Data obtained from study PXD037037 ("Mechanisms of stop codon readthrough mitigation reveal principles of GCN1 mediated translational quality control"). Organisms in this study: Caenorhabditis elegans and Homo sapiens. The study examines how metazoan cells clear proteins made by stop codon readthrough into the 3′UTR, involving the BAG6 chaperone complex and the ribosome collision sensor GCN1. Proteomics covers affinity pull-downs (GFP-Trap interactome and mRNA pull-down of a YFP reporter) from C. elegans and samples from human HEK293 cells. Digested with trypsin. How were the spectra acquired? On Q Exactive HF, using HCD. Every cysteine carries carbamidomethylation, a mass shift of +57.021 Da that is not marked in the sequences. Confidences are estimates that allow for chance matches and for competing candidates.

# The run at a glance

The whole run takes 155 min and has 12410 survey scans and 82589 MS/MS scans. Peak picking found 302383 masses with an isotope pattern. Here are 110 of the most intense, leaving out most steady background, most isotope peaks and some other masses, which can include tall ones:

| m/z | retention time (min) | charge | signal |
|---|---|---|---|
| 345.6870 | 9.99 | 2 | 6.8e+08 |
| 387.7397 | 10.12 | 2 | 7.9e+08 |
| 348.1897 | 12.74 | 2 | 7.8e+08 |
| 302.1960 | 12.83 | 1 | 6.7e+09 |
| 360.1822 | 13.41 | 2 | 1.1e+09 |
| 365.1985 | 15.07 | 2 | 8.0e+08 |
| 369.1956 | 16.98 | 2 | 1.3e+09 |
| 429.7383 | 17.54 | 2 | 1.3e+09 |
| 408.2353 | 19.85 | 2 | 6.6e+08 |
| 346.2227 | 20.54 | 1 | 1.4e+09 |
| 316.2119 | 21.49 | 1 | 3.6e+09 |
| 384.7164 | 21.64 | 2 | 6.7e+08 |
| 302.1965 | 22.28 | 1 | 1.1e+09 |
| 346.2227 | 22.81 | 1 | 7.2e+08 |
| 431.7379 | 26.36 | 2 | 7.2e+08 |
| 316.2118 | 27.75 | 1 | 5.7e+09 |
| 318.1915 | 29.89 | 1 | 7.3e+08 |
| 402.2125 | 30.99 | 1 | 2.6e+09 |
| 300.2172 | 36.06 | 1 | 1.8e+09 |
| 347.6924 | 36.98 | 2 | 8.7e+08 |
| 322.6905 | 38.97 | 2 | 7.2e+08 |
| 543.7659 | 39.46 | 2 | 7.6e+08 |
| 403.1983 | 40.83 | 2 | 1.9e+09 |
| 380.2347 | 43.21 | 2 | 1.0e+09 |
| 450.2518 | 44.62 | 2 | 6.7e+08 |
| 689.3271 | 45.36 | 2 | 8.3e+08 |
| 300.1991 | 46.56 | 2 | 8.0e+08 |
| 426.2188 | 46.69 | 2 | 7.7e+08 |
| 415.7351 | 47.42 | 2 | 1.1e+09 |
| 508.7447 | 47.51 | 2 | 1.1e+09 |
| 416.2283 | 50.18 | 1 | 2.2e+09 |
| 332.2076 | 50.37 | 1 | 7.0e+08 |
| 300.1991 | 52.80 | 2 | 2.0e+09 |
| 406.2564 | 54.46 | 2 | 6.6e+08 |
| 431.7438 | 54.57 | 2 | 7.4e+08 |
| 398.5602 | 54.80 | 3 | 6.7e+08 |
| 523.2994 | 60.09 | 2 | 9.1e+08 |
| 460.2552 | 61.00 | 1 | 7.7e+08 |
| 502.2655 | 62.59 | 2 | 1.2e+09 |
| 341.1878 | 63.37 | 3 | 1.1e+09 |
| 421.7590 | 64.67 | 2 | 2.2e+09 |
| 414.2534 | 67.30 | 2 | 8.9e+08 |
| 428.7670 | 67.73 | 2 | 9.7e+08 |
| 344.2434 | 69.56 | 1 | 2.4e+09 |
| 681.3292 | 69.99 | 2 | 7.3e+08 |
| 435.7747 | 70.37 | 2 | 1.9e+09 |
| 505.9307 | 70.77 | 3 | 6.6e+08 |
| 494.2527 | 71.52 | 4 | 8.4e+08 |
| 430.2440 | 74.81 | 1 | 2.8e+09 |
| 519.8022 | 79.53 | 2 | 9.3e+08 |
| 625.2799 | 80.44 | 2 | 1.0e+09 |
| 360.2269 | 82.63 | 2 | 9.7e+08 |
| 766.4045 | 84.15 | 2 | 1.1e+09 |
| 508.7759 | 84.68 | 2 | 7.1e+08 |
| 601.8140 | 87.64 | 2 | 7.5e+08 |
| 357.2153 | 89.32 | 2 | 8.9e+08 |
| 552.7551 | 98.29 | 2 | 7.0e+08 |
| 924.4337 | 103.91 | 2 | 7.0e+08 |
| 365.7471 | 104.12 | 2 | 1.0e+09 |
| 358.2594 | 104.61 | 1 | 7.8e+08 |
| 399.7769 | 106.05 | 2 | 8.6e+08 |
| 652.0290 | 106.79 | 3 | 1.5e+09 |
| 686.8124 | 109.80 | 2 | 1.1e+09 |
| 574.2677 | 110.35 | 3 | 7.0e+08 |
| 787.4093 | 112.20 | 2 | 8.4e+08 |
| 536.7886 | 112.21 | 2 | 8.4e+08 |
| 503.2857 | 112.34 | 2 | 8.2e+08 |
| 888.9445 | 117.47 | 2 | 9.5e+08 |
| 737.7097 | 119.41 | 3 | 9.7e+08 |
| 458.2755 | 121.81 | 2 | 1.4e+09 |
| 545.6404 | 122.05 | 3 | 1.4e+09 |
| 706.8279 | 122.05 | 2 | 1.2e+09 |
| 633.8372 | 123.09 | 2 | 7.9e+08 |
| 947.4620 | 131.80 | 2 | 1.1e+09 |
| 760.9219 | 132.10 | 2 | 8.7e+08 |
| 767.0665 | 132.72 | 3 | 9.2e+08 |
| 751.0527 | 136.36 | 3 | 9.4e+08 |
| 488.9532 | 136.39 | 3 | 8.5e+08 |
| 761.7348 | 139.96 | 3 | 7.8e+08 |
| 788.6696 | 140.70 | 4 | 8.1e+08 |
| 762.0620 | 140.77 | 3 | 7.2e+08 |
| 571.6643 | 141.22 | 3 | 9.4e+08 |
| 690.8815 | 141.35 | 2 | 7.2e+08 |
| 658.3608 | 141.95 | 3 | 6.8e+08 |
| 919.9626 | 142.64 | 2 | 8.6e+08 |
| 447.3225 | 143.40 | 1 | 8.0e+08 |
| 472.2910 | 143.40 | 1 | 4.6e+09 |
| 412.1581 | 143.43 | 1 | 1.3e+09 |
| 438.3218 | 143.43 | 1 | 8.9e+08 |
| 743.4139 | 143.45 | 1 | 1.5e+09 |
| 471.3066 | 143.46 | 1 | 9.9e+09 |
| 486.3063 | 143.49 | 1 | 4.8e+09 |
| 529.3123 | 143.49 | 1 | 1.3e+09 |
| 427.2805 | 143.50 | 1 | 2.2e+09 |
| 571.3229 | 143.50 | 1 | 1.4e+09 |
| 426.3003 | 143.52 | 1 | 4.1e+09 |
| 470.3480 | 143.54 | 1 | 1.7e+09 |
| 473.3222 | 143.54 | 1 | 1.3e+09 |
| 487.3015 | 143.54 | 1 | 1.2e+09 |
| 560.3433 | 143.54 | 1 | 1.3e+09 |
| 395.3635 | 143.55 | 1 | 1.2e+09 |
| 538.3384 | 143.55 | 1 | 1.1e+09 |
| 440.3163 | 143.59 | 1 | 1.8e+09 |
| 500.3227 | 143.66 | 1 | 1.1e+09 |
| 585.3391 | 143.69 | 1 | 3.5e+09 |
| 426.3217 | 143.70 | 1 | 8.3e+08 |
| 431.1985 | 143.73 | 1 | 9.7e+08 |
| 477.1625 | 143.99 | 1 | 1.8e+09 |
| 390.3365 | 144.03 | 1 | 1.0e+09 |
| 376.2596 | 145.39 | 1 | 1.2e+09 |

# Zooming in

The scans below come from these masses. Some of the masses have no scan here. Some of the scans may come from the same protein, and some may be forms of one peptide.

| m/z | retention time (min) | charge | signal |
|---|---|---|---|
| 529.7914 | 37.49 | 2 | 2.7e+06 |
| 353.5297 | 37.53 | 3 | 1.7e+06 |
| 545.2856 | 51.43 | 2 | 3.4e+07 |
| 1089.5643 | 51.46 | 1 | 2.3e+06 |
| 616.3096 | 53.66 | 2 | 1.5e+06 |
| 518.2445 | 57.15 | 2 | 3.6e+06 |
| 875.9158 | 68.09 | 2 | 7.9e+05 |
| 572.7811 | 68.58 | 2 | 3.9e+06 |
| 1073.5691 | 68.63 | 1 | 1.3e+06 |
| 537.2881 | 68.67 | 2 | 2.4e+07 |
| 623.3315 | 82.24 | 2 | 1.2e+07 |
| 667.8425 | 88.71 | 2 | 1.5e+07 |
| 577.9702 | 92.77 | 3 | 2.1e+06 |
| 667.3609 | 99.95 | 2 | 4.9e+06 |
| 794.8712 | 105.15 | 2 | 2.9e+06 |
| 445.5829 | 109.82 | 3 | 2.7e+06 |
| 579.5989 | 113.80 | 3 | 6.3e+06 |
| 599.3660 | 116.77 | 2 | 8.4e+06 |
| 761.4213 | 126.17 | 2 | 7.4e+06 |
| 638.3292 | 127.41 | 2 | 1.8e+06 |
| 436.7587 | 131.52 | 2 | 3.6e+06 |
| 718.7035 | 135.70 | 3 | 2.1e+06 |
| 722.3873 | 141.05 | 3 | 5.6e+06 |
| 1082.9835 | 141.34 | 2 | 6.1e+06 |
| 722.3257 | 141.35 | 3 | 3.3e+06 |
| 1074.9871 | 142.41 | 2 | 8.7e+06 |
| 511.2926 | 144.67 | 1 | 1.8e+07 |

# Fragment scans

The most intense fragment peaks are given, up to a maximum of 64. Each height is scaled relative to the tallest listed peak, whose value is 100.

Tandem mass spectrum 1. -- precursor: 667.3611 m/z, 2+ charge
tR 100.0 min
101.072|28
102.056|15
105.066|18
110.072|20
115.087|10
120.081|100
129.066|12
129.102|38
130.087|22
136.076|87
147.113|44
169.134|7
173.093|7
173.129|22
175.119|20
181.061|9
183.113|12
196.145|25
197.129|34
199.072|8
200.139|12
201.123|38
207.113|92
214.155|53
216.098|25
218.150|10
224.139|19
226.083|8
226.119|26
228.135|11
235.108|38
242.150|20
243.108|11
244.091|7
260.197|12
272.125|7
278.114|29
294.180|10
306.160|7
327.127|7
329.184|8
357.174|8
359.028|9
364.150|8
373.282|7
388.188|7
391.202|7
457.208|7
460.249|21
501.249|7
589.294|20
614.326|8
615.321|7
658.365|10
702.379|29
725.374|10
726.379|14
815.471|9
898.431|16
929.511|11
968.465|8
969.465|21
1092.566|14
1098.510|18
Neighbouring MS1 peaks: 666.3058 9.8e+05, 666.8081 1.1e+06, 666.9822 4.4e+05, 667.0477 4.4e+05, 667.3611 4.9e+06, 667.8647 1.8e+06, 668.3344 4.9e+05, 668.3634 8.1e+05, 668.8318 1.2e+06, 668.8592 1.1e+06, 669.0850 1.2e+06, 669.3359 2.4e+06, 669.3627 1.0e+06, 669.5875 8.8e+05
Hits:
#1 QLYNILENQAK (very high, 99%)
Protein: PLD phosphodiesterase domain-containing protein (CELE_E04F6.4, Q19056)
Peak annotations: 147.113 = y1 | 218.150 = y2 | 460.249 = y4 | 589.294 = y5 | 702.379 = y6 | 929.511 = y8 | 1092.566 = y9 | 242.150 = b2 | 129.102 = y1-18 | 130.087 = y1-17 | 200.139 = y2-18 | 201.123 = y2-17 | 329.184 = y3-17 | 224.139 = b2-18 | 388.188 = b3-17 | 501.249 = b4-18 | 614.326 = b5-18 | 101.072 = a1 | 214.155 = a2 | 102.056 = imm(E) | 136.076 = imm(Y)

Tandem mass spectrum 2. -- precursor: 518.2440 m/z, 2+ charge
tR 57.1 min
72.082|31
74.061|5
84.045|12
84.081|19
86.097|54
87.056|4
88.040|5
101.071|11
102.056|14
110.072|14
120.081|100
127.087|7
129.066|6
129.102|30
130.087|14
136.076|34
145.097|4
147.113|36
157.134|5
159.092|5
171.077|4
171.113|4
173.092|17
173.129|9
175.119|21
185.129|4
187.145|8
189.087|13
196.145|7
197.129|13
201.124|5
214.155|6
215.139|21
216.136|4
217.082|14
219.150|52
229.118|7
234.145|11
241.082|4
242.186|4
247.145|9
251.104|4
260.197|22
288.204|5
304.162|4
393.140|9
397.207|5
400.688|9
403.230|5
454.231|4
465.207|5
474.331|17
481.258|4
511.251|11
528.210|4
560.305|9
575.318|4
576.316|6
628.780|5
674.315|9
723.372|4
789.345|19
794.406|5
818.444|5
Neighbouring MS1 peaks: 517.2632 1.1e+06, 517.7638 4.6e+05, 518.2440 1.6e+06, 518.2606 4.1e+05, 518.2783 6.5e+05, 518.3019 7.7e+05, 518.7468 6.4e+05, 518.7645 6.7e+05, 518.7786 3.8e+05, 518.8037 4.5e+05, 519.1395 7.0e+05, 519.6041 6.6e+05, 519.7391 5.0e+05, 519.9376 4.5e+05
Hits:
#1 FVDYGGYSK (very high, 99%)
Protein: KH domain-containing protein akap-1 (akap-1, Q09285)
Peak annotations: 147.113 = y1 | 234.145 = y2 | 397.207 = y3 | 454.231 = y4 | 511.251 = y5 | 674.315 = y6 | 789.345 = y7 | 247.145 = b2 | 129.102 = y1-18 | 130.087 = y1-17 | 216.136 = y2-18 | 219.150 = a2 | 251.104 = internal YS | 393.140 = internal DYGG | 72.082 = imm(V) | 84.081 = imm(K-17) | 88.040 = imm(D) | 120.081 = imm(F) | 136.076 = imm(Y)

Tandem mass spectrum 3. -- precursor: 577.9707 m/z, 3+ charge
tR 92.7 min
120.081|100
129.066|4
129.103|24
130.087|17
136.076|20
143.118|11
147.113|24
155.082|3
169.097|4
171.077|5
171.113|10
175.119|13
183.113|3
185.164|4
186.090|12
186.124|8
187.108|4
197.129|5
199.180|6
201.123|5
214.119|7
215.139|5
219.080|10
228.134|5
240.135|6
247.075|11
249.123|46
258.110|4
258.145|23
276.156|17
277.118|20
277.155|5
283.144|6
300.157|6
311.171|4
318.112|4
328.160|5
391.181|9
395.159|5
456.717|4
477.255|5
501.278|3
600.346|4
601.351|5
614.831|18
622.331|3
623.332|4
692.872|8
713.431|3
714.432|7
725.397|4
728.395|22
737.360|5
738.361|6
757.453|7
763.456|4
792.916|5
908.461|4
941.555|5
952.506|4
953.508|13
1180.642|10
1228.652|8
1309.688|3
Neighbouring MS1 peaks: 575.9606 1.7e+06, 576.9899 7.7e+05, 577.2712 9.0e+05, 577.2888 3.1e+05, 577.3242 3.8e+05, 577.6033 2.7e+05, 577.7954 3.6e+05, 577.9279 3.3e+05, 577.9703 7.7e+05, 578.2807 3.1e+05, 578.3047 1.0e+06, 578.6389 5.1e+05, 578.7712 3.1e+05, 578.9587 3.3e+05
Hits:
#1 FEAGVPTRIEQIDEK (very high, 99%)
Protein: Thioredoxin reductase 1 (trxr-1, Q17745)
Peak annotations: 147.113 = y1 | 276.156 = y2 | 391.181 = y3 | 692.872 = y12^2 | 728.395 = y13^2 | 792.916 = y14^2 | 277.118 = b2 | 129.103 = y1-18 | 130.087 = y1-17 | 258.145 = y2-18 | 249.123 = a2 | 129.066 = internal AG | 197.129 = internal VP | 228.134 = internal AGV | 258.110 = internal EQ | 725.397 = internal PTRIEQ | 120.081 = imm(F)

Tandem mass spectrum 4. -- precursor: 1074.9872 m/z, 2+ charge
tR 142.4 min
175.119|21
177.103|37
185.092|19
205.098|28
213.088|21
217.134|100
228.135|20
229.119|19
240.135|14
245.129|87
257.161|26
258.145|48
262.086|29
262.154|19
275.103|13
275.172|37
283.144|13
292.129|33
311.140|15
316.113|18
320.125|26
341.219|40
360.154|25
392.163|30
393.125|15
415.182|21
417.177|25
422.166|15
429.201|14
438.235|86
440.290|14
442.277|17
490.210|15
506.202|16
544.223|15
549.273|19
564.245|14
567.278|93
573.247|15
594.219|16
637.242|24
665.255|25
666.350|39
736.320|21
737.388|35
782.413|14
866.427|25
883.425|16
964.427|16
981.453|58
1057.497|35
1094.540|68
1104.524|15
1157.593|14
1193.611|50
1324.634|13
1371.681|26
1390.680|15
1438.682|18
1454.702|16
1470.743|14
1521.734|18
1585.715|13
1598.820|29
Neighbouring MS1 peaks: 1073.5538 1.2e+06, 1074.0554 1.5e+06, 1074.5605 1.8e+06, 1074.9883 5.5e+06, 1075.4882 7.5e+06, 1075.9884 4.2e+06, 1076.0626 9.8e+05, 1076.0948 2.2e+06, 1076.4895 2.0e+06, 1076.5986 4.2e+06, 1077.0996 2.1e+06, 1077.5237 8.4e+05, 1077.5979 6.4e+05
Hits:
#1 GFDPFM(ox)NMVIDEAVEYQK (moderate, 80%)
#2 GFDPFMNM(ox)VIDEAVEYQK (very low, 15%)
These differ only in where the modification sits.
Protein: Probable small nuclear ribonucleoprotein G (snr-7, Q9N4G9)
Peak annotations for the leading candidate: 275.172 = y2 | 438.235 = y3 | 567.278 = y4 | 666.350 = y5 | 737.388 = y6 | 866.427 = y7 | 981.453 = y8 | 1094.540 = y9 | 1193.611 = y10 | 1438.682 = y12 | 1585.715 = y13 | 205.098 = b2 | 320.125 = b3 | 417.177 = b4 | 564.245 = b5 | 257.161 = y2-18 | 258.145 = y2-17 | 549.273 = y4-18 | 964.427 = y8-17 | 1521.734 = y13-64 | 1104.524 = b10-64 | 177.103 = a2 | 292.129 = a3 | 185.092 = internal DP-28 | 213.088 = internal DP | 217.134 = internal PF-28 | 229.119 = internal ID | 245.129 = internal PF | 262.086 = internal M(ox)N | 316.113 = internal DEA | 360.154 = internal FDP | 392.163 = internal PFM(ox) | 393.125 = internal M(ox)NM | 415.182 = internal DEAV | 429.201 = internal IDEA | 736.320 = internal PFM(ox)NMV

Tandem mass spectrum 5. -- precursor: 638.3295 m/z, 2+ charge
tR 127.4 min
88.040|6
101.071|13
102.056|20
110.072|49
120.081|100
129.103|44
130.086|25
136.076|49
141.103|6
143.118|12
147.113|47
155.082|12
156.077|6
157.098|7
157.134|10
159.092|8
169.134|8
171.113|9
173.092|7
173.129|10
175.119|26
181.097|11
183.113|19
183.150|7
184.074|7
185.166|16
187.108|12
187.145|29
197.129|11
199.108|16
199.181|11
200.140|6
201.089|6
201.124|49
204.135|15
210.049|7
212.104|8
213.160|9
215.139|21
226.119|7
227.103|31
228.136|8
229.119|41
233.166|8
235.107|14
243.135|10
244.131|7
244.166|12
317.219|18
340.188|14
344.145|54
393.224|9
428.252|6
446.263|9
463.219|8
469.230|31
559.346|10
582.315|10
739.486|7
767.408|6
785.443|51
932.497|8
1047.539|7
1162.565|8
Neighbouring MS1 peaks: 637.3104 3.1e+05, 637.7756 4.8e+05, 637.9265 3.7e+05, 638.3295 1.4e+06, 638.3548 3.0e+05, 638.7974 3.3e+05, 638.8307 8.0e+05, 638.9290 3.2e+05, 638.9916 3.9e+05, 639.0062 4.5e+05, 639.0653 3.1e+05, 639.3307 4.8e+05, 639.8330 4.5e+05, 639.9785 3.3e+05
Hits:
#1 IDDFPEIELGK (very high, 99%)
Protein: Neurexin-related protein bam-2 (bam-2, G5ECL4)
Peak annotations: 147.113 = y1 | 204.135 = y2 | 317.219 = y3 | 446.263 = y4 | 559.346 = y5 | 785.443 = y7 | 393.224 = y7^2 | 1047.539 = y9 | 1162.565 = y10 | 229.119 = b2 | 344.145 = b3 | 129.103 = y1-18 | 130.086 = y1-17 | 187.108 = y2-17 | 428.252 = y4-18 | 201.124 = a2 | 143.118 = internal LG-28 | 171.113 = internal LG | 199.108 = internal PE-28 | 215.139 = internal EI-28 | 227.103 = internal PE | 243.135 = internal EI | 340.188 = internal PEI | 469.230 = internal PEIE | 582.315 = internal PEIEL | 88.040 = imm(D) | 102.056 = imm(E) | 120.081 = imm(F)

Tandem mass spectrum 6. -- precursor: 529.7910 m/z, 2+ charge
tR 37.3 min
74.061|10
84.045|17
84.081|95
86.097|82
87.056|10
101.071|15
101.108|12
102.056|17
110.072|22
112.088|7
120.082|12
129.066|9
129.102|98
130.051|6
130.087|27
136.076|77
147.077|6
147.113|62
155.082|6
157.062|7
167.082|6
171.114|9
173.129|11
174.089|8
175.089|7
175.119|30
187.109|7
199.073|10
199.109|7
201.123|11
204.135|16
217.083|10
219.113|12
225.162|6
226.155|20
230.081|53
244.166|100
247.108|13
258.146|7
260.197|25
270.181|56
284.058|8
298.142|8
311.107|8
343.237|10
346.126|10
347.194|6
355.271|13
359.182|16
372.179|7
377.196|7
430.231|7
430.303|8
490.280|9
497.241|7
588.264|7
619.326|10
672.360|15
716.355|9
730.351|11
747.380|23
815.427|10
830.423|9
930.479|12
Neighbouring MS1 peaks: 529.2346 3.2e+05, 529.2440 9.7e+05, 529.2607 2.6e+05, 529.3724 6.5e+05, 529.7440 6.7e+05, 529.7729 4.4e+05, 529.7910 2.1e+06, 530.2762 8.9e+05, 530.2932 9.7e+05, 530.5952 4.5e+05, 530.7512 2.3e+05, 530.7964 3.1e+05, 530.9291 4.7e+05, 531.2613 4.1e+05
Hits:
#1 KSEEIEVPK (very high, 98%)
Protein: KH domain-containing protein akap-1 (akap-1, Q09285)
Peak annotations: 147.113 = y1 | 244.166 = y2 | 343.237 = y3 | 930.479 = y8 | 716.355 = b6 | 815.427 = b7 | 129.102 = y1-18 | 130.087 = y1-17 | 226.155 = y2-18 | 199.109 = b2-17 | 101.108 = a1 | 346.126 = internal SEE | 372.179 = internal EEI | 84.045 = imm(E-18) | 84.081 = imm(K-17) | 86.097 = imm(L/I) | 102.056 = imm(E)

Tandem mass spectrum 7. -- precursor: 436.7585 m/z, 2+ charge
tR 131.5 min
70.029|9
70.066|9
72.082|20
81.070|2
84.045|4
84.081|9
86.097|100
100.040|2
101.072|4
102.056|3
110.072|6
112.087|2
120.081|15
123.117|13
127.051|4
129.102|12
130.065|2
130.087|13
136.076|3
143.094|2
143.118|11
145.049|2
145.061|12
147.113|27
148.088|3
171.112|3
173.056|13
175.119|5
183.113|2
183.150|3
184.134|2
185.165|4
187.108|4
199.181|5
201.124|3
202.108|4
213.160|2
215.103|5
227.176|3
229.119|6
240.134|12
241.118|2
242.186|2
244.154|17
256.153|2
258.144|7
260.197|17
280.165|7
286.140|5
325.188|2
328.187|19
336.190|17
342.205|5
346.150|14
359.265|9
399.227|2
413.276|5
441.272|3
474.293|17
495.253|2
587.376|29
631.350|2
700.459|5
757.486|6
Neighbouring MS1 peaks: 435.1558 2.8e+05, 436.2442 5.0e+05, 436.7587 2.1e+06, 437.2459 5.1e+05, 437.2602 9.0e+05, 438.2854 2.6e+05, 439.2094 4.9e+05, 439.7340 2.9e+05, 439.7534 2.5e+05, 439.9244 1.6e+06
Hits:
#1 N(deam)GLLDVIK (very high, 99%)
Protein: glucuronosyltransferase (ugt-29, H2L0C9)
Peak annotations: 147.113 = y1 | 260.197 = y2 | 359.265 = y3 | 474.293 = y4 | 587.376 = y5 | 700.459 = y6 | 757.486 = y7 | 173.056 = b2 | 286.140 = b3 | 399.227 = b4 | 129.102 = y1-18 | 130.087 = y1-17 | 242.186 = y2-18 | 145.061 = a2 | 258.144 = a3 | 143.118 = internal GL-28 | 171.112 = internal GL | 185.165 = internal VI-28 | 187.108 = internal DV-28 | 199.181 = internal LL-28 | 201.124 = internal LD-28 | 213.160 = internal VI | 215.103 = internal DV | 227.176 = internal LL | 229.119 = internal LD | 328.187 = internal LDV | 342.205 = internal LLD | 441.272 = internal LLDV | 72.082 = imm(V) | 84.081 = imm(K-17) | 86.097 = imm(L/I)

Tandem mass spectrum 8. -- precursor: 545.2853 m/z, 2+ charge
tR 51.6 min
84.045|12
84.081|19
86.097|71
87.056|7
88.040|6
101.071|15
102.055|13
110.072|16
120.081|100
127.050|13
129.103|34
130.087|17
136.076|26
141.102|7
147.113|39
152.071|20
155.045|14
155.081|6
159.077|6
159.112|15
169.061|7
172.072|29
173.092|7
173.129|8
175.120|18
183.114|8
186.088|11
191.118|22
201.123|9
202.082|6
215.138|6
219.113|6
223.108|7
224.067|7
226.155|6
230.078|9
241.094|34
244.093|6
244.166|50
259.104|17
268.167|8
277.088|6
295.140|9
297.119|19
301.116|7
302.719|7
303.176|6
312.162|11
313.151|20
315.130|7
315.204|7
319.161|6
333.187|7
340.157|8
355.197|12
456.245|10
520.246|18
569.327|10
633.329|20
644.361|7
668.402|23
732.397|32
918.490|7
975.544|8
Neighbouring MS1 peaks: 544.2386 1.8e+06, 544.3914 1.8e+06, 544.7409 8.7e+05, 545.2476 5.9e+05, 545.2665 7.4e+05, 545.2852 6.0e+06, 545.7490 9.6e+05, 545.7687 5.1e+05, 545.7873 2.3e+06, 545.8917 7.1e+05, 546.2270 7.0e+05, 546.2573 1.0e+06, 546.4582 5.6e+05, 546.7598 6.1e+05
Hits:
#1 GNSVVIM(ox)EPK (very high, 99%)
Protein: Probable small nuclear ribonucleoprotein G (snr-7, Q9N4G9)
Peak annotations: 147.113 = y1 | 244.166 = y2 | 520.246 = y4 | 633.329 = y5 | 732.397 = y6 | 918.490 = y8 | 172.072 = b2 | 259.104 = b3 | 129.103 = y1-18 | 130.087 = y1-17 | 226.155 = y2-18 | 355.197 = y3-18 | 456.245 = y4-64 | 569.327 = y5-64 | 668.402 = y6-64 | 155.045 = b2-17 | 241.094 = b3-18 | 84.045 = imm(E-18) | 84.081 = imm(K-17) | 86.097 = imm(L/I) | 87.056 = imm(N) | 102.055 = imm(E)

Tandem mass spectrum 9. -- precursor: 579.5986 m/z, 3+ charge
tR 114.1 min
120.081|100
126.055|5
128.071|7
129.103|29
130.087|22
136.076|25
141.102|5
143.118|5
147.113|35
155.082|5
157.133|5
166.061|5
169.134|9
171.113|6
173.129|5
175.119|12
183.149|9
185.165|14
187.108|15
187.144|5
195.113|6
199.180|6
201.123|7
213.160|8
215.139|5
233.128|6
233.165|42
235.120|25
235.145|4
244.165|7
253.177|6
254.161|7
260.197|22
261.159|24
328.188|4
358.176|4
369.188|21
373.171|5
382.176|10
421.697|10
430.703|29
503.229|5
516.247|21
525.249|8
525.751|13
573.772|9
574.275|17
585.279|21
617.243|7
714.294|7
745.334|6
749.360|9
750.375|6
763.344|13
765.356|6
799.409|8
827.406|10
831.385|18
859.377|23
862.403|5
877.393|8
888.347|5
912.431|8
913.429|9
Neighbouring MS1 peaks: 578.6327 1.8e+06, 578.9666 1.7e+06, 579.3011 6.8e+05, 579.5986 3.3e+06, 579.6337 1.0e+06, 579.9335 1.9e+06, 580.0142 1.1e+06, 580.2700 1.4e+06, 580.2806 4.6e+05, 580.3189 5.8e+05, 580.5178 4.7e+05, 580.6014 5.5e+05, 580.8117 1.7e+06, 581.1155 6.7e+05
Hits: unknown

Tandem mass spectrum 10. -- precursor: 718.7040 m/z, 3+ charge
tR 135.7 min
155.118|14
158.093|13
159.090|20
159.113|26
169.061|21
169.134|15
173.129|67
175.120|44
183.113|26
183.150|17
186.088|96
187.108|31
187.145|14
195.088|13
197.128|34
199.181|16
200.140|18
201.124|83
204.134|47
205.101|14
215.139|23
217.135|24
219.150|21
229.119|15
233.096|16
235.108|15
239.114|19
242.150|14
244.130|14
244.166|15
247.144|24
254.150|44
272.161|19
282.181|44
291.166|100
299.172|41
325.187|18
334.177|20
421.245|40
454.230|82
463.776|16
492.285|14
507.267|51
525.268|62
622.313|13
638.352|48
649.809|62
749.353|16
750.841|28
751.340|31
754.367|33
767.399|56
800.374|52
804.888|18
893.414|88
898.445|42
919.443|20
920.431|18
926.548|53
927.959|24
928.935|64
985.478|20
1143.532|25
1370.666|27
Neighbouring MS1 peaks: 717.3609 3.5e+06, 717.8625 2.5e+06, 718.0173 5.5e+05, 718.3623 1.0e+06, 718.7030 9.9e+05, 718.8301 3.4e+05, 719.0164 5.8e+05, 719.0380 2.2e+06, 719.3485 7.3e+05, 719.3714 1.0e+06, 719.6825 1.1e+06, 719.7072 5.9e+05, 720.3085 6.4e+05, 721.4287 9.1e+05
Hits:
#1 LSVFVTHGGLGSTMELAYSGK (very high, 99%)
Protein: glucuronosyltransferase (ugt-29, H2L0C9)
Peak annotations: 204.134 = y2 | 291.166 = y3 | 454.230 = y4 | 525.268 = y5 | 638.352 = y6 | 767.399 = y7 | 1143.532 = y11 | 1370.666 = y14 | 754.367 = y15^2 | 804.888 = y16^2 | 927.959 = y18^2 | 201.124 = b2 | 187.108 = y2-17 | 919.443 = y18-17^2 | 183.113 = b2-18 | 282.181 = b3-18 | 173.129 = a2 | 334.177 = internal SVF

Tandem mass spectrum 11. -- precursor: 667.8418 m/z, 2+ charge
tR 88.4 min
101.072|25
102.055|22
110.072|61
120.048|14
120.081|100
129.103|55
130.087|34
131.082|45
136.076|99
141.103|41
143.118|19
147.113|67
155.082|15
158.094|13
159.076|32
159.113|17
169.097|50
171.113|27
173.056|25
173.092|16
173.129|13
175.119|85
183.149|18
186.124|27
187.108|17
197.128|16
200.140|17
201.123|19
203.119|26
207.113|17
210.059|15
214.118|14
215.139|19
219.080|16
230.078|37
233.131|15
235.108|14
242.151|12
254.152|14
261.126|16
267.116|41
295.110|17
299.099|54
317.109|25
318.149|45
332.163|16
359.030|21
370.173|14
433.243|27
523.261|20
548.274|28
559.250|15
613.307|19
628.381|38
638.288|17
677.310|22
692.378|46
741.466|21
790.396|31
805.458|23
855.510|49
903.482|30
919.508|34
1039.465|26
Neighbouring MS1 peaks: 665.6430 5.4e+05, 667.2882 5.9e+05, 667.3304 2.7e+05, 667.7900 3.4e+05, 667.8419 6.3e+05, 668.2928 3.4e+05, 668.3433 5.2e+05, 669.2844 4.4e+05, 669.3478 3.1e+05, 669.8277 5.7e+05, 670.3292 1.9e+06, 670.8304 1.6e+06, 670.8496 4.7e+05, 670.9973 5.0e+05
Hits:
#1 DGGSVNLGM(ox)TVIR (very high, 99%)
Protein: Probable small nuclear ribonucleoprotein G (snr-7, Q9N4G9)
Peak annotations: 175.119 = y1 | 692.378 = y6 | 805.458 = y7 | 919.508 = y8 | 173.056 = b2 | 230.078 = b3 | 317.109 = b4 | 158.094 = y1-17 | 628.381 = y6-64 | 741.466 = y7-64 | 855.510 = y8-64 | 299.099 = b4-18

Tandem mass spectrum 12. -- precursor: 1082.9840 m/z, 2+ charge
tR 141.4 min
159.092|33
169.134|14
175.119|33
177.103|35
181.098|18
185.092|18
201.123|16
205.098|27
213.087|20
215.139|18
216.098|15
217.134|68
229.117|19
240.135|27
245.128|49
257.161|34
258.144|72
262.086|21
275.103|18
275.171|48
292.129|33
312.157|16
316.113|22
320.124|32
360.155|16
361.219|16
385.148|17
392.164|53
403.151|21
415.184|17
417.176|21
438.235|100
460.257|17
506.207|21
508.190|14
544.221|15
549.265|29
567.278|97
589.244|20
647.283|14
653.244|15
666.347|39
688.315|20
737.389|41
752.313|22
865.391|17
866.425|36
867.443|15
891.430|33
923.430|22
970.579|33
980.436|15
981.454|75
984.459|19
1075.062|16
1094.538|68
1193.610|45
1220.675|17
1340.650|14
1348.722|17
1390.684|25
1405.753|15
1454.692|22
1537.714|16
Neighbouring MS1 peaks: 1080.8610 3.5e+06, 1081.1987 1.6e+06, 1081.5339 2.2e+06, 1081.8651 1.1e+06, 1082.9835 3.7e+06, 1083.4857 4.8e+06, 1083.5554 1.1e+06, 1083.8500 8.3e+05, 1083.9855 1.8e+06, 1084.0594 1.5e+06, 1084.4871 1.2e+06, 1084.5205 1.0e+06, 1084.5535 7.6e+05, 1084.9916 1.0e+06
Hits:
#1 GFDPFM(ox)NM(ox)VIDEAVEYQK (very high, 99%)
Protein: Probable small nuclear ribonucleoprotein G (snr-7, Q9N4G9)
Peak annotations: 275.171 = y2 | 438.235 = y3 | 567.278 = y4 | 666.347 = y5 | 737.389 = y6 | 866.425 = y7 | 981.454 = y8 | 1094.538 = y9 | 1193.610 = y10 | 1340.650 = y11 | 1454.692 = y12 | 923.430 = y15^2 | 205.098 = b2 | 320.124 = b3 | 417.176 = b4 | 257.161 = y2-18 | 258.144 = y2-17 | 549.265 = y4-18 | 1390.684 = y12-64 | 1537.714 = y13-64 | 891.430 = y15-64^2 | 647.283 = b6-64 | 177.103 = a2 | 292.129 = a3 | 185.092 = internal DP-28 | 201.123 = internal ID-28 | 213.087 = internal DP | 217.134 = internal PF-28 | 229.117 = internal ID | 245.128 = internal PF | 262.086 = internal M(ox)N | 316.113 = internal DEA | 360.155 = internal FDP | 392.164 = internal PFM(ox) | 415.184 = internal DEAV | 506.207 = internal PFM(ox)N | 508.190 = internal M(ox)NM(ox)V | 653.244 = internal PFM(ox)NM(ox) | 752.313 = internal PFM(ox)NM(ox)V

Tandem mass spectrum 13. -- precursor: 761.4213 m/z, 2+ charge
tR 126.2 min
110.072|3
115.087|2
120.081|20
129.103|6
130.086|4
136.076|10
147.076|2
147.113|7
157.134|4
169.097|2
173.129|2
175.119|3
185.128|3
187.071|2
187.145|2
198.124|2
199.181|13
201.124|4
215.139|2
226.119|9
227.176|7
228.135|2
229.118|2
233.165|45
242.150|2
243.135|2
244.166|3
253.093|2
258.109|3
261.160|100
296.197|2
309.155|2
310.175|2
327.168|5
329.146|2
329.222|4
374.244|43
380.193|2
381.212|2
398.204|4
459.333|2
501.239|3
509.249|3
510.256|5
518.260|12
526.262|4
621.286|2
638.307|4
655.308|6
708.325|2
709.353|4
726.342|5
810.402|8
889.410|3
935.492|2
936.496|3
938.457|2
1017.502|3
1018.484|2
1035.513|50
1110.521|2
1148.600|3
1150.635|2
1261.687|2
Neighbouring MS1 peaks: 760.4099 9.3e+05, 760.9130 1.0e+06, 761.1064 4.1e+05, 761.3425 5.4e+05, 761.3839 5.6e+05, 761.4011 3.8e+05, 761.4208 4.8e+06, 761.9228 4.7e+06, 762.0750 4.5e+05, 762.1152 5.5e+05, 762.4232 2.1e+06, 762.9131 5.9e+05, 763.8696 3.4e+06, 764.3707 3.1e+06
Hits:
#1 FILIPQTAQEAYK (very high, 99%)
Protein: PLD phosphodiesterase domain-containing protein (CELE_E04F6.4, Q19056)
Peak annotations: 147.113 = y1 | 310.175 = y2 | 381.212 = y3 | 510.256 = y4 | 709.353 = y6 | 810.402 = y7 | 938.457 = y8 | 1035.513 = y9 | 518.260 = y9^2 | 1148.600 = y10 | 1261.687 = y11 | 261.160 = b2 | 374.244 = b3 | 129.103 = y1-18 | 130.086 = y1-17 | 621.286 = y5-17 | 1017.502 = y9-18 | 1018.484 = y9-17 | 509.249 = y9-18^2 | 233.165 = a2 | 198.124 = internal PQ-28 | 199.181 = internal IL-28 | 226.119 = internal PQ | 227.176 = internal IL | 258.109 = internal QE | 309.155 = internal PQT-18 | 327.168 = internal PQT | 329.146 = internal AQE | 398.204 = internal PQTA | 526.262 = internal PQTAQ | 655.308 = internal PQTAQE | 120.081 = imm(F) | 136.076 = imm(Y)

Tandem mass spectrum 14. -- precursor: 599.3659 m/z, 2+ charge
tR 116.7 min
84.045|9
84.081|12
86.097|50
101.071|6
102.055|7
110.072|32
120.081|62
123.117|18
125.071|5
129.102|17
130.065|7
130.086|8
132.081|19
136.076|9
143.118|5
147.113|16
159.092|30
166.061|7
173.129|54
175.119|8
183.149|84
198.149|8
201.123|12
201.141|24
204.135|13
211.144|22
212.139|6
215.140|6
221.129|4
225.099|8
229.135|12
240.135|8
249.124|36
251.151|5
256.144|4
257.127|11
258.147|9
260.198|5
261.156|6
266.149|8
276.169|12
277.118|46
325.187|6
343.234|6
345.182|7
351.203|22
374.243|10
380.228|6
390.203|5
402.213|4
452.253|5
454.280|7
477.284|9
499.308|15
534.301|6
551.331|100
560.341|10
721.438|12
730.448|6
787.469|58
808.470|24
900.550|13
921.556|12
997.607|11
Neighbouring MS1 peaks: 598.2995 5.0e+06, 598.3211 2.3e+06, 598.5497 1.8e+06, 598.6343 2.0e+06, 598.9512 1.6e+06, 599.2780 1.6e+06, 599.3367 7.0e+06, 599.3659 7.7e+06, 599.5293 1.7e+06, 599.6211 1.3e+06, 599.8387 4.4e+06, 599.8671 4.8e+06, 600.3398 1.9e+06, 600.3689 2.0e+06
Hits:
#1 TVPIGGISVNLK (very high, 99%)
Protein: glucuronosyltransferase (ugt-29, H2L0C9)
Peak annotations: 147.113 = y1 | 260.198 = y2 | 374.243 = y3 | 560.341 = y5 | 730.448 = y7 | 787.469 = y8 | 900.550 = y9 | 997.607 = y10 | 499.308 = y10^2 | 201.123 = b2 | 129.102 = y1-18 | 130.086 = y1-17 | 173.129 = a2 | 240.135 = internal GIS-18 | 258.147 = internal GIS | 325.187 = internal PIGG | 84.081 = imm(K-17) | 86.097 = imm(L/I)

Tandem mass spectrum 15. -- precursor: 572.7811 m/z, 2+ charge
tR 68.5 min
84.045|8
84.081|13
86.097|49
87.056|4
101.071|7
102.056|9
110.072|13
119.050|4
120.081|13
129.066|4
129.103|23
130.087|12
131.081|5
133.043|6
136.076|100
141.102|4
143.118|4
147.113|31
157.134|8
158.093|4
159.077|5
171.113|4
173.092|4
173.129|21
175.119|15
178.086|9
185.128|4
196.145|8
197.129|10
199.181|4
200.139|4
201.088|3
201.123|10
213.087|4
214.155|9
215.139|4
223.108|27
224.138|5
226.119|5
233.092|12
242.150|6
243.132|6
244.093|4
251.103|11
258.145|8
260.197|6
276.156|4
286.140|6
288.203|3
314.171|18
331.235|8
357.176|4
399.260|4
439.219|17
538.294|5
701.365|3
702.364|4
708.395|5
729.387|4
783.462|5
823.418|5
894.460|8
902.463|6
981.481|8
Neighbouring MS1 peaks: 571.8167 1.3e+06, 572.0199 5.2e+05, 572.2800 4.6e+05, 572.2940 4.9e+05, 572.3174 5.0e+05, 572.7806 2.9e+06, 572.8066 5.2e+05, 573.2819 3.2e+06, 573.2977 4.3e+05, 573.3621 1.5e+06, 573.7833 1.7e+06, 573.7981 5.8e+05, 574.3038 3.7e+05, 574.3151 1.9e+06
Hits:
#1 YSADGLVYEK (very high, 99%)
Protein: PLD phosphodiesterase domain-containing protein (CELE_E04F6.4, Q19056)
Peak annotations: 147.113 = y1 | 276.156 = y2 | 439.219 = y3 | 538.294 = y4 | 708.395 = y6 | 823.418 = y7 | 894.460 = y8 | 981.481 = y9 | 251.103 = b2 | 129.103 = y1-18 | 130.087 = y1-17 | 258.145 = y2-18 | 233.092 = b2-18 | 223.108 = a2 | 131.081 = internal SA-28 | 143.118 = internal GL-28 | 159.077 = internal SA | 171.113 = internal GL | 244.093 = internal ADG | 286.140 = internal DGL | 357.176 = internal ADGL | 84.045 = imm(E-18) | 84.081 = imm(K-17) | 86.097 = imm(L/I) | 102.056 = imm(E) | 136.076 = imm(Y)

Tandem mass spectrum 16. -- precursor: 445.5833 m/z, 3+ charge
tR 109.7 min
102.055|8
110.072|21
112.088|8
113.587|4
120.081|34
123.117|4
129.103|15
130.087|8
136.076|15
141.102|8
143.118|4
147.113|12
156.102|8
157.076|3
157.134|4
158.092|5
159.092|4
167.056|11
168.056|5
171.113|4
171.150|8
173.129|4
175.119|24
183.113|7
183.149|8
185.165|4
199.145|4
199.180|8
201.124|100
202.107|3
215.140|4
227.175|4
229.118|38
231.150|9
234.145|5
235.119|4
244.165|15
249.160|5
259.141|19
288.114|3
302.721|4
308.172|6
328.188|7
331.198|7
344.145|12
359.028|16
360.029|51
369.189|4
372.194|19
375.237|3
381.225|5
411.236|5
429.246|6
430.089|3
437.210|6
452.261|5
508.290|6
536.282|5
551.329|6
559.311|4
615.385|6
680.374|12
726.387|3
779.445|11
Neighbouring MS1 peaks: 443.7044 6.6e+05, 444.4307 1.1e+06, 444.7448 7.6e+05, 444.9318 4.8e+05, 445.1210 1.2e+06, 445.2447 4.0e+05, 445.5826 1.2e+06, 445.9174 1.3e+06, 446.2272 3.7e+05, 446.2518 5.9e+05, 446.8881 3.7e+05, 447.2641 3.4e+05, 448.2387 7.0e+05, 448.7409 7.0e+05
Hits:
#1 DIDLVVEVAHPK (very high, 99%)
Protein: Aspartate dehydrogenase domain-containing protein (CELE_F17C8.9, C0P278)
Peak annotations: 147.113 = y1 | 244.165 = y2 | 381.225 = y3 | 452.261 = y4 | 551.329 = y5 | 680.374 = y6 | 779.445 = y7 | 229.118 = b2 | 344.145 = b3 | 129.103 = y1-18 | 130.087 = y1-17 | 201.124 = a2 | 308.172 = internal VAH | 328.188 = internal DLV | 102.055 = imm(E) | 110.072 = imm(H)

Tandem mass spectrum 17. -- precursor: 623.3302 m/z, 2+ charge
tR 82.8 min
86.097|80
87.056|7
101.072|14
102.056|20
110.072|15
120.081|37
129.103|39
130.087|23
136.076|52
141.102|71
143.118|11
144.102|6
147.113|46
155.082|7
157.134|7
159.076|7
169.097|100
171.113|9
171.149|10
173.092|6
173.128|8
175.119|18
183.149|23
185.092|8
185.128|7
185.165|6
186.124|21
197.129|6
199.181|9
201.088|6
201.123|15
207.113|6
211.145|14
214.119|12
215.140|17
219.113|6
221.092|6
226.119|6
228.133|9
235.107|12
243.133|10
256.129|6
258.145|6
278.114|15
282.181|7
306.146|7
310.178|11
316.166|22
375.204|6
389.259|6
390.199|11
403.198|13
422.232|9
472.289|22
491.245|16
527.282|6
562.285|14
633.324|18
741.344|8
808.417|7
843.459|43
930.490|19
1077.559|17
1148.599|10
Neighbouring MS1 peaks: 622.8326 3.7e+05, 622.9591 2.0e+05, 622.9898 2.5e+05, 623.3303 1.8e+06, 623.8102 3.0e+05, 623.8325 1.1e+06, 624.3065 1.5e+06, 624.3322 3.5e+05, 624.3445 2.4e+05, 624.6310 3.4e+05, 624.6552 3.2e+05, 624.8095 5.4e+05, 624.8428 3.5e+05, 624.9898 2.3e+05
Hits:
#1 PAFSPLAATNEK (very high, 99%)
Protein: Uncharacterized protein (CELE_F18C5.10, Q8MQ73)
Peak annotations: 147.113 = y1 | 390.199 = y3 | 491.245 = y4 | 562.285 = y5 | 633.324 = y6 | 843.459 = y8 | 422.232 = y8^2 | 930.490 = y9 | 1077.559 = y10 | 1148.599 = y11 | 169.097 = b2 | 316.166 = b3 | 403.198 = b4 | 129.103 = y1-18 | 130.087 = y1-17 | 258.145 = y2-18 | 141.102 = a2 | 375.204 = a4 | 155.082 = internal AT-18 | 157.134 = internal LA-28 | 173.092 = internal AT | 183.149 = internal PL-28 | 185.092 = internal SP | 185.128 = internal LA | 207.113 = internal FS-28 | 211.145 = internal PL | 219.113 = internal AF | 235.107 = internal FS | 282.181 = internal PLA | 306.146 = internal AFS | 86.097 = imm(L/I) | 87.056 = imm(N) | 102.056 = imm(E) | 120.081 = imm(F)

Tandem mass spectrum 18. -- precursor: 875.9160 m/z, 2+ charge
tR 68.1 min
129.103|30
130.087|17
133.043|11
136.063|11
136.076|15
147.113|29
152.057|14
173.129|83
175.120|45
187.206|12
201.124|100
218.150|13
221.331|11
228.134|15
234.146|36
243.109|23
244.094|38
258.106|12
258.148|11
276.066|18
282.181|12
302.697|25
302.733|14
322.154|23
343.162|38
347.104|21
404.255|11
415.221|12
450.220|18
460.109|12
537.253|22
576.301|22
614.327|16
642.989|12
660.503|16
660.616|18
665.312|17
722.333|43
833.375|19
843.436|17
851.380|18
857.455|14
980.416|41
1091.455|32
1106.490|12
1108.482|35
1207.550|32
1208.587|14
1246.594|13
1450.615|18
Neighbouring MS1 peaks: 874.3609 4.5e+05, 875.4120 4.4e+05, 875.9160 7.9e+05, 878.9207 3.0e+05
Hits:
#1 SLVDQVQEEGGASSESK with an M+1 precursor (very high, 99%)
Protein: ILEI/PANDER domain-containing protein (famp-1, Q688B0)
Peak annotations: 147.113 = y1 | 234.146 = y2 | 450.220 = y4 | 537.253 = y5 | 665.312 = y7 | 722.333 = y8 | 851.380 = y9 | 980.416 = y10 | 1108.482 = y11 | 1207.550 = y12 | 1450.615 = y14 | 201.124 = b2 | 415.221 = b4 | 129.103 = y1-18 | 130.087 = y1-17 | 833.375 = y9-18 | 1091.455 = y11-17 | 282.181 = b3-18 | 173.129 = a2 | 228.134 = internal QV | 244.094 = internal DQ | 343.162 = internal VDQ

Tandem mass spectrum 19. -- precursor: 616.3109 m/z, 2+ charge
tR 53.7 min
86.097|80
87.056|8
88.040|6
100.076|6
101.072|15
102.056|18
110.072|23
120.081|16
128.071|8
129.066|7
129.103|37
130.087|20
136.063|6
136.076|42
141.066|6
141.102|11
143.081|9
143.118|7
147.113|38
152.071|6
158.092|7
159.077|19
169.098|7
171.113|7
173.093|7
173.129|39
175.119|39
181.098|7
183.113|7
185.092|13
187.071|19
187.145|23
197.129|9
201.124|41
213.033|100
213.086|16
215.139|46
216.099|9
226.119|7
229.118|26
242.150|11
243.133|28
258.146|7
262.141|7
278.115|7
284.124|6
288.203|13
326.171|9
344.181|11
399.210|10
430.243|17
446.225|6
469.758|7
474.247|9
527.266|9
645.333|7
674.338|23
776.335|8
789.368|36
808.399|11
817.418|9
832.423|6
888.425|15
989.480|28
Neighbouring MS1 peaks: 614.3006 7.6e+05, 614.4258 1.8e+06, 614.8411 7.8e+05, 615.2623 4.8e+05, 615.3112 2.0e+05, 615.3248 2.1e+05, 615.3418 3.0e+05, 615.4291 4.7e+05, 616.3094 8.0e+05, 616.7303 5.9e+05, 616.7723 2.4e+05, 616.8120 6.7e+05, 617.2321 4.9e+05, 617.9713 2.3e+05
Hits:
#1 LETVDFQSHR (very high, 99%)
Protein: PLD phosphodiesterase domain-containing protein (CELE_E04F6.4, Q19056)
Peak annotations: 175.119 = y1 | 399.210 = y3 | 527.266 = y4 | 674.338 = y5 | 789.368 = y6 | 888.425 = y7 | 989.480 = y8 | 243.133 = b2 | 344.181 = b3 | 158.092 = y1-17 | 326.171 = b3-18 | 215.139 = a2 | 86.097 = imm(L/I) | 88.040 = imm(D) | 101.072 = imm(Q) | 102.056 = imm(E) | 110.072 = imm(H) | 120.081 = imm(F)

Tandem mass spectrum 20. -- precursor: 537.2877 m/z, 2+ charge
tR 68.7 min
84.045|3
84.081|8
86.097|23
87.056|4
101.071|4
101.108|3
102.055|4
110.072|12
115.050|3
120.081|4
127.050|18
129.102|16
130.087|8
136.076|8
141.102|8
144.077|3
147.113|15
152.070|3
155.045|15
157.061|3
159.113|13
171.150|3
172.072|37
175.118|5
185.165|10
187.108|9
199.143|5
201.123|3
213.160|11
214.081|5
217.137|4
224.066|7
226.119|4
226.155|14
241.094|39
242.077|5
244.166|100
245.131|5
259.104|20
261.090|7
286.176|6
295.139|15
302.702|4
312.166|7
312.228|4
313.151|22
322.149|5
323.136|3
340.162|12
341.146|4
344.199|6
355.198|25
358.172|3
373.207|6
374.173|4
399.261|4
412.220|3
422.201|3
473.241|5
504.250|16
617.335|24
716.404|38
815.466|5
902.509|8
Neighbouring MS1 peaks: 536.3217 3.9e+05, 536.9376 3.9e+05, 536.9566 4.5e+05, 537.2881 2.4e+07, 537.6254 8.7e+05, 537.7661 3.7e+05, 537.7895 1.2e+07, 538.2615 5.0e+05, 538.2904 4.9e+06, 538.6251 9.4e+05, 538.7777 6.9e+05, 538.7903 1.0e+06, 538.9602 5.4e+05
Compared with scan 8, this peptide measures about 16.00 Da lighter. Recurring here: that scan's b2, b3, y1 and y2. Moved by the same mass: scan 8's y4 to 504.250, y5 to 617.335, y6 to 716.404, y8 to 902.509.
Hits:
#1 GNSVVIMEPK (very high, 99%)
Protein: Probable small nuclear ribonucleoprotein G (snr-7, Q9N4G9)
Peak annotations: 147.113 = y1 | 244.166 = y2 | 373.207 = y3 | 504.250 = y4 | 617.335 = y5 | 716.404 = y6 | 815.466 = y7 | 902.509 = y8 | 172.072 = b2 | 259.104 = b3 | 358.172 = b4 | 129.102 = y1-18 | 130.087 = y1-17 | 226.155 = y2-18 | 355.198 = y3-18 | 155.045 = b2-17 | 241.094 = b3-18 | 242.077 = b3-17 | 340.162 = b4-18 | 341.146 = b4-17 | 144.077 = a2 | 159.113 = internal SV-28 | 171.150 = internal VV-28 | 185.165 = internal VI-28 | 187.108 = internal SV | 199.143 = internal VV | 213.160 = internal VI | 217.137 = internal IM-28 | 245.131 = internal IM | 261.090 = internal ME | 286.176 = internal SVV | 312.228 = internal VVI | 344.199 = internal VIM | 374.173 = internal IME | 399.261 = internal SVVI | 473.241 = internal VIME | 84.045 = imm(E-18) | 84.081 = imm(K-17) | 86.097 = imm(L/I) | 87.056 = imm(N) | 101.108 = imm(K) | 102.055 = imm(E)

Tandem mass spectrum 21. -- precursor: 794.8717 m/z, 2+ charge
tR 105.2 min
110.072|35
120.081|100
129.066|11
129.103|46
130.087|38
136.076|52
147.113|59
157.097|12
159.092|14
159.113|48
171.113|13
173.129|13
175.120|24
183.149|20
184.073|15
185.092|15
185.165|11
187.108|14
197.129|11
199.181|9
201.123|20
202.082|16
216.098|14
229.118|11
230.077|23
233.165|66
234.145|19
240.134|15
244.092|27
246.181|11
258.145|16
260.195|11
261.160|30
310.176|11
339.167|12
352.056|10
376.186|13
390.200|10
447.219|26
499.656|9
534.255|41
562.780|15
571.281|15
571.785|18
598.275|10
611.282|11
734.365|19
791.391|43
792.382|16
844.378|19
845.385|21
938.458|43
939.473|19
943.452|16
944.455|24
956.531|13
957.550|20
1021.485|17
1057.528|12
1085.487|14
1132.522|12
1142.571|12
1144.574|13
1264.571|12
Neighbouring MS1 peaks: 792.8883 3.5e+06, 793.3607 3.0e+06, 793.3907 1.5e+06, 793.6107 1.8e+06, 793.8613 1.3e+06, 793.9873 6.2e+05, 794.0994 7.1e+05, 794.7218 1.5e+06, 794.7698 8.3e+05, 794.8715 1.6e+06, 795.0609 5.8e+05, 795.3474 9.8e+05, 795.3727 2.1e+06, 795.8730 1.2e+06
Hits:
#1 LFDQM(ox)FGSLSGNEK (very high, 99%)
Protein: PLD phosphodiesterase domain-containing protein (CELE_E04F6.4, Q19056)
Peak annotations: 147.113 = y1 | 390.200 = y3 | 447.219 = y4 | 534.255 = y5 | 734.365 = y7 | 791.391 = y8 | 938.458 = y9 | 1085.487 = y10 | 261.160 = b2 | 376.186 = b3 | 129.103 = y1-18 | 130.087 = y1-17 | 258.145 = y2-18 | 598.275 = y11-18^2 | 233.165 = a2 | 120.081 = imm(F)

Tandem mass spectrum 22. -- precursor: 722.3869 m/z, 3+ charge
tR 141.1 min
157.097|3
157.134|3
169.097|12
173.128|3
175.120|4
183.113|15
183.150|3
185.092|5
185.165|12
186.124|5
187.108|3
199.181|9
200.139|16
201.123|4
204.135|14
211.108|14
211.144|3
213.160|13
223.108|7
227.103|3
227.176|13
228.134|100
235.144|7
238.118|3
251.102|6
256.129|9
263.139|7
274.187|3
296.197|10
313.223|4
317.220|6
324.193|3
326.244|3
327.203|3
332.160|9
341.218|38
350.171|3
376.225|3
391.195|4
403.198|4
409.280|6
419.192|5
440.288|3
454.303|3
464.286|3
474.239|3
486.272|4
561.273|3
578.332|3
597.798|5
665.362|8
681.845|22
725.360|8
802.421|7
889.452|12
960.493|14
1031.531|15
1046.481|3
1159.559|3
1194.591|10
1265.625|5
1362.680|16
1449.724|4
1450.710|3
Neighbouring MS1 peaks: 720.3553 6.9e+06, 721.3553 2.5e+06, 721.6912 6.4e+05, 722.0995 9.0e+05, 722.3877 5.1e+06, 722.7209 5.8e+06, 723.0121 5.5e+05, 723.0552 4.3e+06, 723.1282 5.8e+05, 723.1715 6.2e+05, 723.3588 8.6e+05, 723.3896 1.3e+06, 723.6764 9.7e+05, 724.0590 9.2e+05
Hits:
#1 LNILVYSPAYAASHSNFLGK (very high, 99%)
Protein: glucuronosyltransferase (ugt-29, H2L0C9)
Peak annotations: 204.135 = y2 | 317.220 = y3 | 464.286 = y4 | 578.332 = y5 | 665.362 = y6 | 802.421 = y7 | 889.452 = y8 | 960.493 = y9 | 1031.531 = y10 | 1194.591 = y11 | 597.798 = y11^2 | 1265.625 = y12 | 1362.680 = y13 | 681.845 = y13^2 | 1449.724 = y14 | 725.360 = y14^2 | 228.134 = b2 | 341.218 = b3 | 454.303 = b4 | 186.124 = y2-18 | 187.108 = y2-17 | 211.108 = b2-17 | 324.193 = b3-17 | 200.139 = a2 | 313.223 = a3 | 157.097 = internal SP-28 | 169.097 = internal PA | 185.092 = internal SP | 185.165 = internal LV-28 | 199.181 = internal IL-28 | 213.160 = internal LV | 223.108 = internal YS-28 | 227.176 = internal IL | 235.144 = internal VY-28 | 238.118 = internal SPA-18 | 251.102 = internal YS | 256.129 = internal SPA | 263.139 = internal VY | 326.244 = internal ILV | 332.160 = internal PAY | 350.171 = internal VYS | 376.225 = internal LVY | 403.198 = internal PAYA | 419.192 = internal YSPA | 440.288 = internal NILV

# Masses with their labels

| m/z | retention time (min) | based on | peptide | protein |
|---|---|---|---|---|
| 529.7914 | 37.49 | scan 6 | KSEEIEVPK | akap-1 |
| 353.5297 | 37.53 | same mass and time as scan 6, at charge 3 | KSEEIEVPK | akap-1 |
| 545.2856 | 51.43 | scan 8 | GNSVVIM(ox)EPK | snr-7 |
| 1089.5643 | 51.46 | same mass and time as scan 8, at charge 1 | GNSVVIM(ox)EPK | snr-7 |
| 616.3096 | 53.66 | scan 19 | LETVDFQSHR | PLD phosphodiesterase domain-containing protein (Q19056) |
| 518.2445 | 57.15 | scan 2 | FVDYGGYSK | akap-1 |
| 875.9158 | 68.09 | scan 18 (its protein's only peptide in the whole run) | SLVDQVQEEGGASSESK with an M+1 precursor | famp-1 (rests on one peptide) |
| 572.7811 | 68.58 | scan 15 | YSADGLVYEK | PLD phosphodiesterase domain-containing protein (Q19056) |
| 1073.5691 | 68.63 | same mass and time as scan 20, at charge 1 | GNSVVIMEPK | snr-7 |
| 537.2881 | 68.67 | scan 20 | GNSVVIMEPK | snr-7 |
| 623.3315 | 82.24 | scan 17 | PAFSPLAATNEK | Uncharacterized protein (Q8MQ73) |
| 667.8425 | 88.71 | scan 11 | DGGSVNLGM(ox)TVIR | snr-7 |
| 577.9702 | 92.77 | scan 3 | FEAGVPTRIEQIDEK | trxr-1 |
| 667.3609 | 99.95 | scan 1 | QLYNILENQAK | PLD phosphodiesterase domain-containing protein (Q19056) |
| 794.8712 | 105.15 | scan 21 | LFDQM(ox)FGSLSGNEK | PLD phosphodiesterase domain-containing protein (Q19056) |
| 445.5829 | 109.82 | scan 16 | DIDLVVEVAHPK | Aspartate dehydrogenase domain-containing protein (C0P278) |
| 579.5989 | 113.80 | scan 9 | unassigned | - |
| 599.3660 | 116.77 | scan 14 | TVPIGGISVNLK | ugt-29 |
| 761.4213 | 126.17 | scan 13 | FILIPQTAQEAYK | PLD phosphodiesterase domain-containing protein (Q19056) |
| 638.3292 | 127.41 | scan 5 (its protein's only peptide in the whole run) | IDDFPEIELGK | bam-2 (rests on one peptide) |
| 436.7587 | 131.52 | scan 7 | N(deam)GLLDVIK | ugt-29 |
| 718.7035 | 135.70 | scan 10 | LSVFVTHGGLGSTMELAYSGK | ugt-29 |
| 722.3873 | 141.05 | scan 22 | LNILVYSPAYAASHSNFLGK | ugt-29 |
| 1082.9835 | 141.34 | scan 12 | GFDPFM(ox)NM(ox)VIDEAVEYQK | snr-7 |
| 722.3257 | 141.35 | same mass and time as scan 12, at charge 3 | GFDPFM(ox)NM(ox)VIDEAVEYQK | snr-7 |
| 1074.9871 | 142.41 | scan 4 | GFDPFM(ox)NMVIDEAVEYQK (site uncertain) | snr-7 |
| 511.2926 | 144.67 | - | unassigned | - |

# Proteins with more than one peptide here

- Scans 1, 13, 15, 19 and 21: 5 peptides of PLD phosphodiesterase domain-containing protein (CELE_E04F6.4, Q19056). These scans cover residues 256-266, 362-385, 498-510 and 612-621 of its 635 residues.
- Scans 2 and 6: 2 peptides of KH domain-containing protein akap-1 (akap-1, Q09285). These scans cover residues 269-277 and 723-731 of its 867 residues.
- Scans 4, 8, 11, 12 and 20: 3 peptides of Probable small nuclear ribonucleoprotein G (snr-7, Q9N4G9). These scans cover residues 33-73 of its 77 residues.
- Scans 7, 10, 14 and 22: 4 peptides of glucuronosyltransferase (ugt-29, H2L0C9). These scans cover residues 18-37, 271-282, 323-330 and 372-392 of its 536 residues.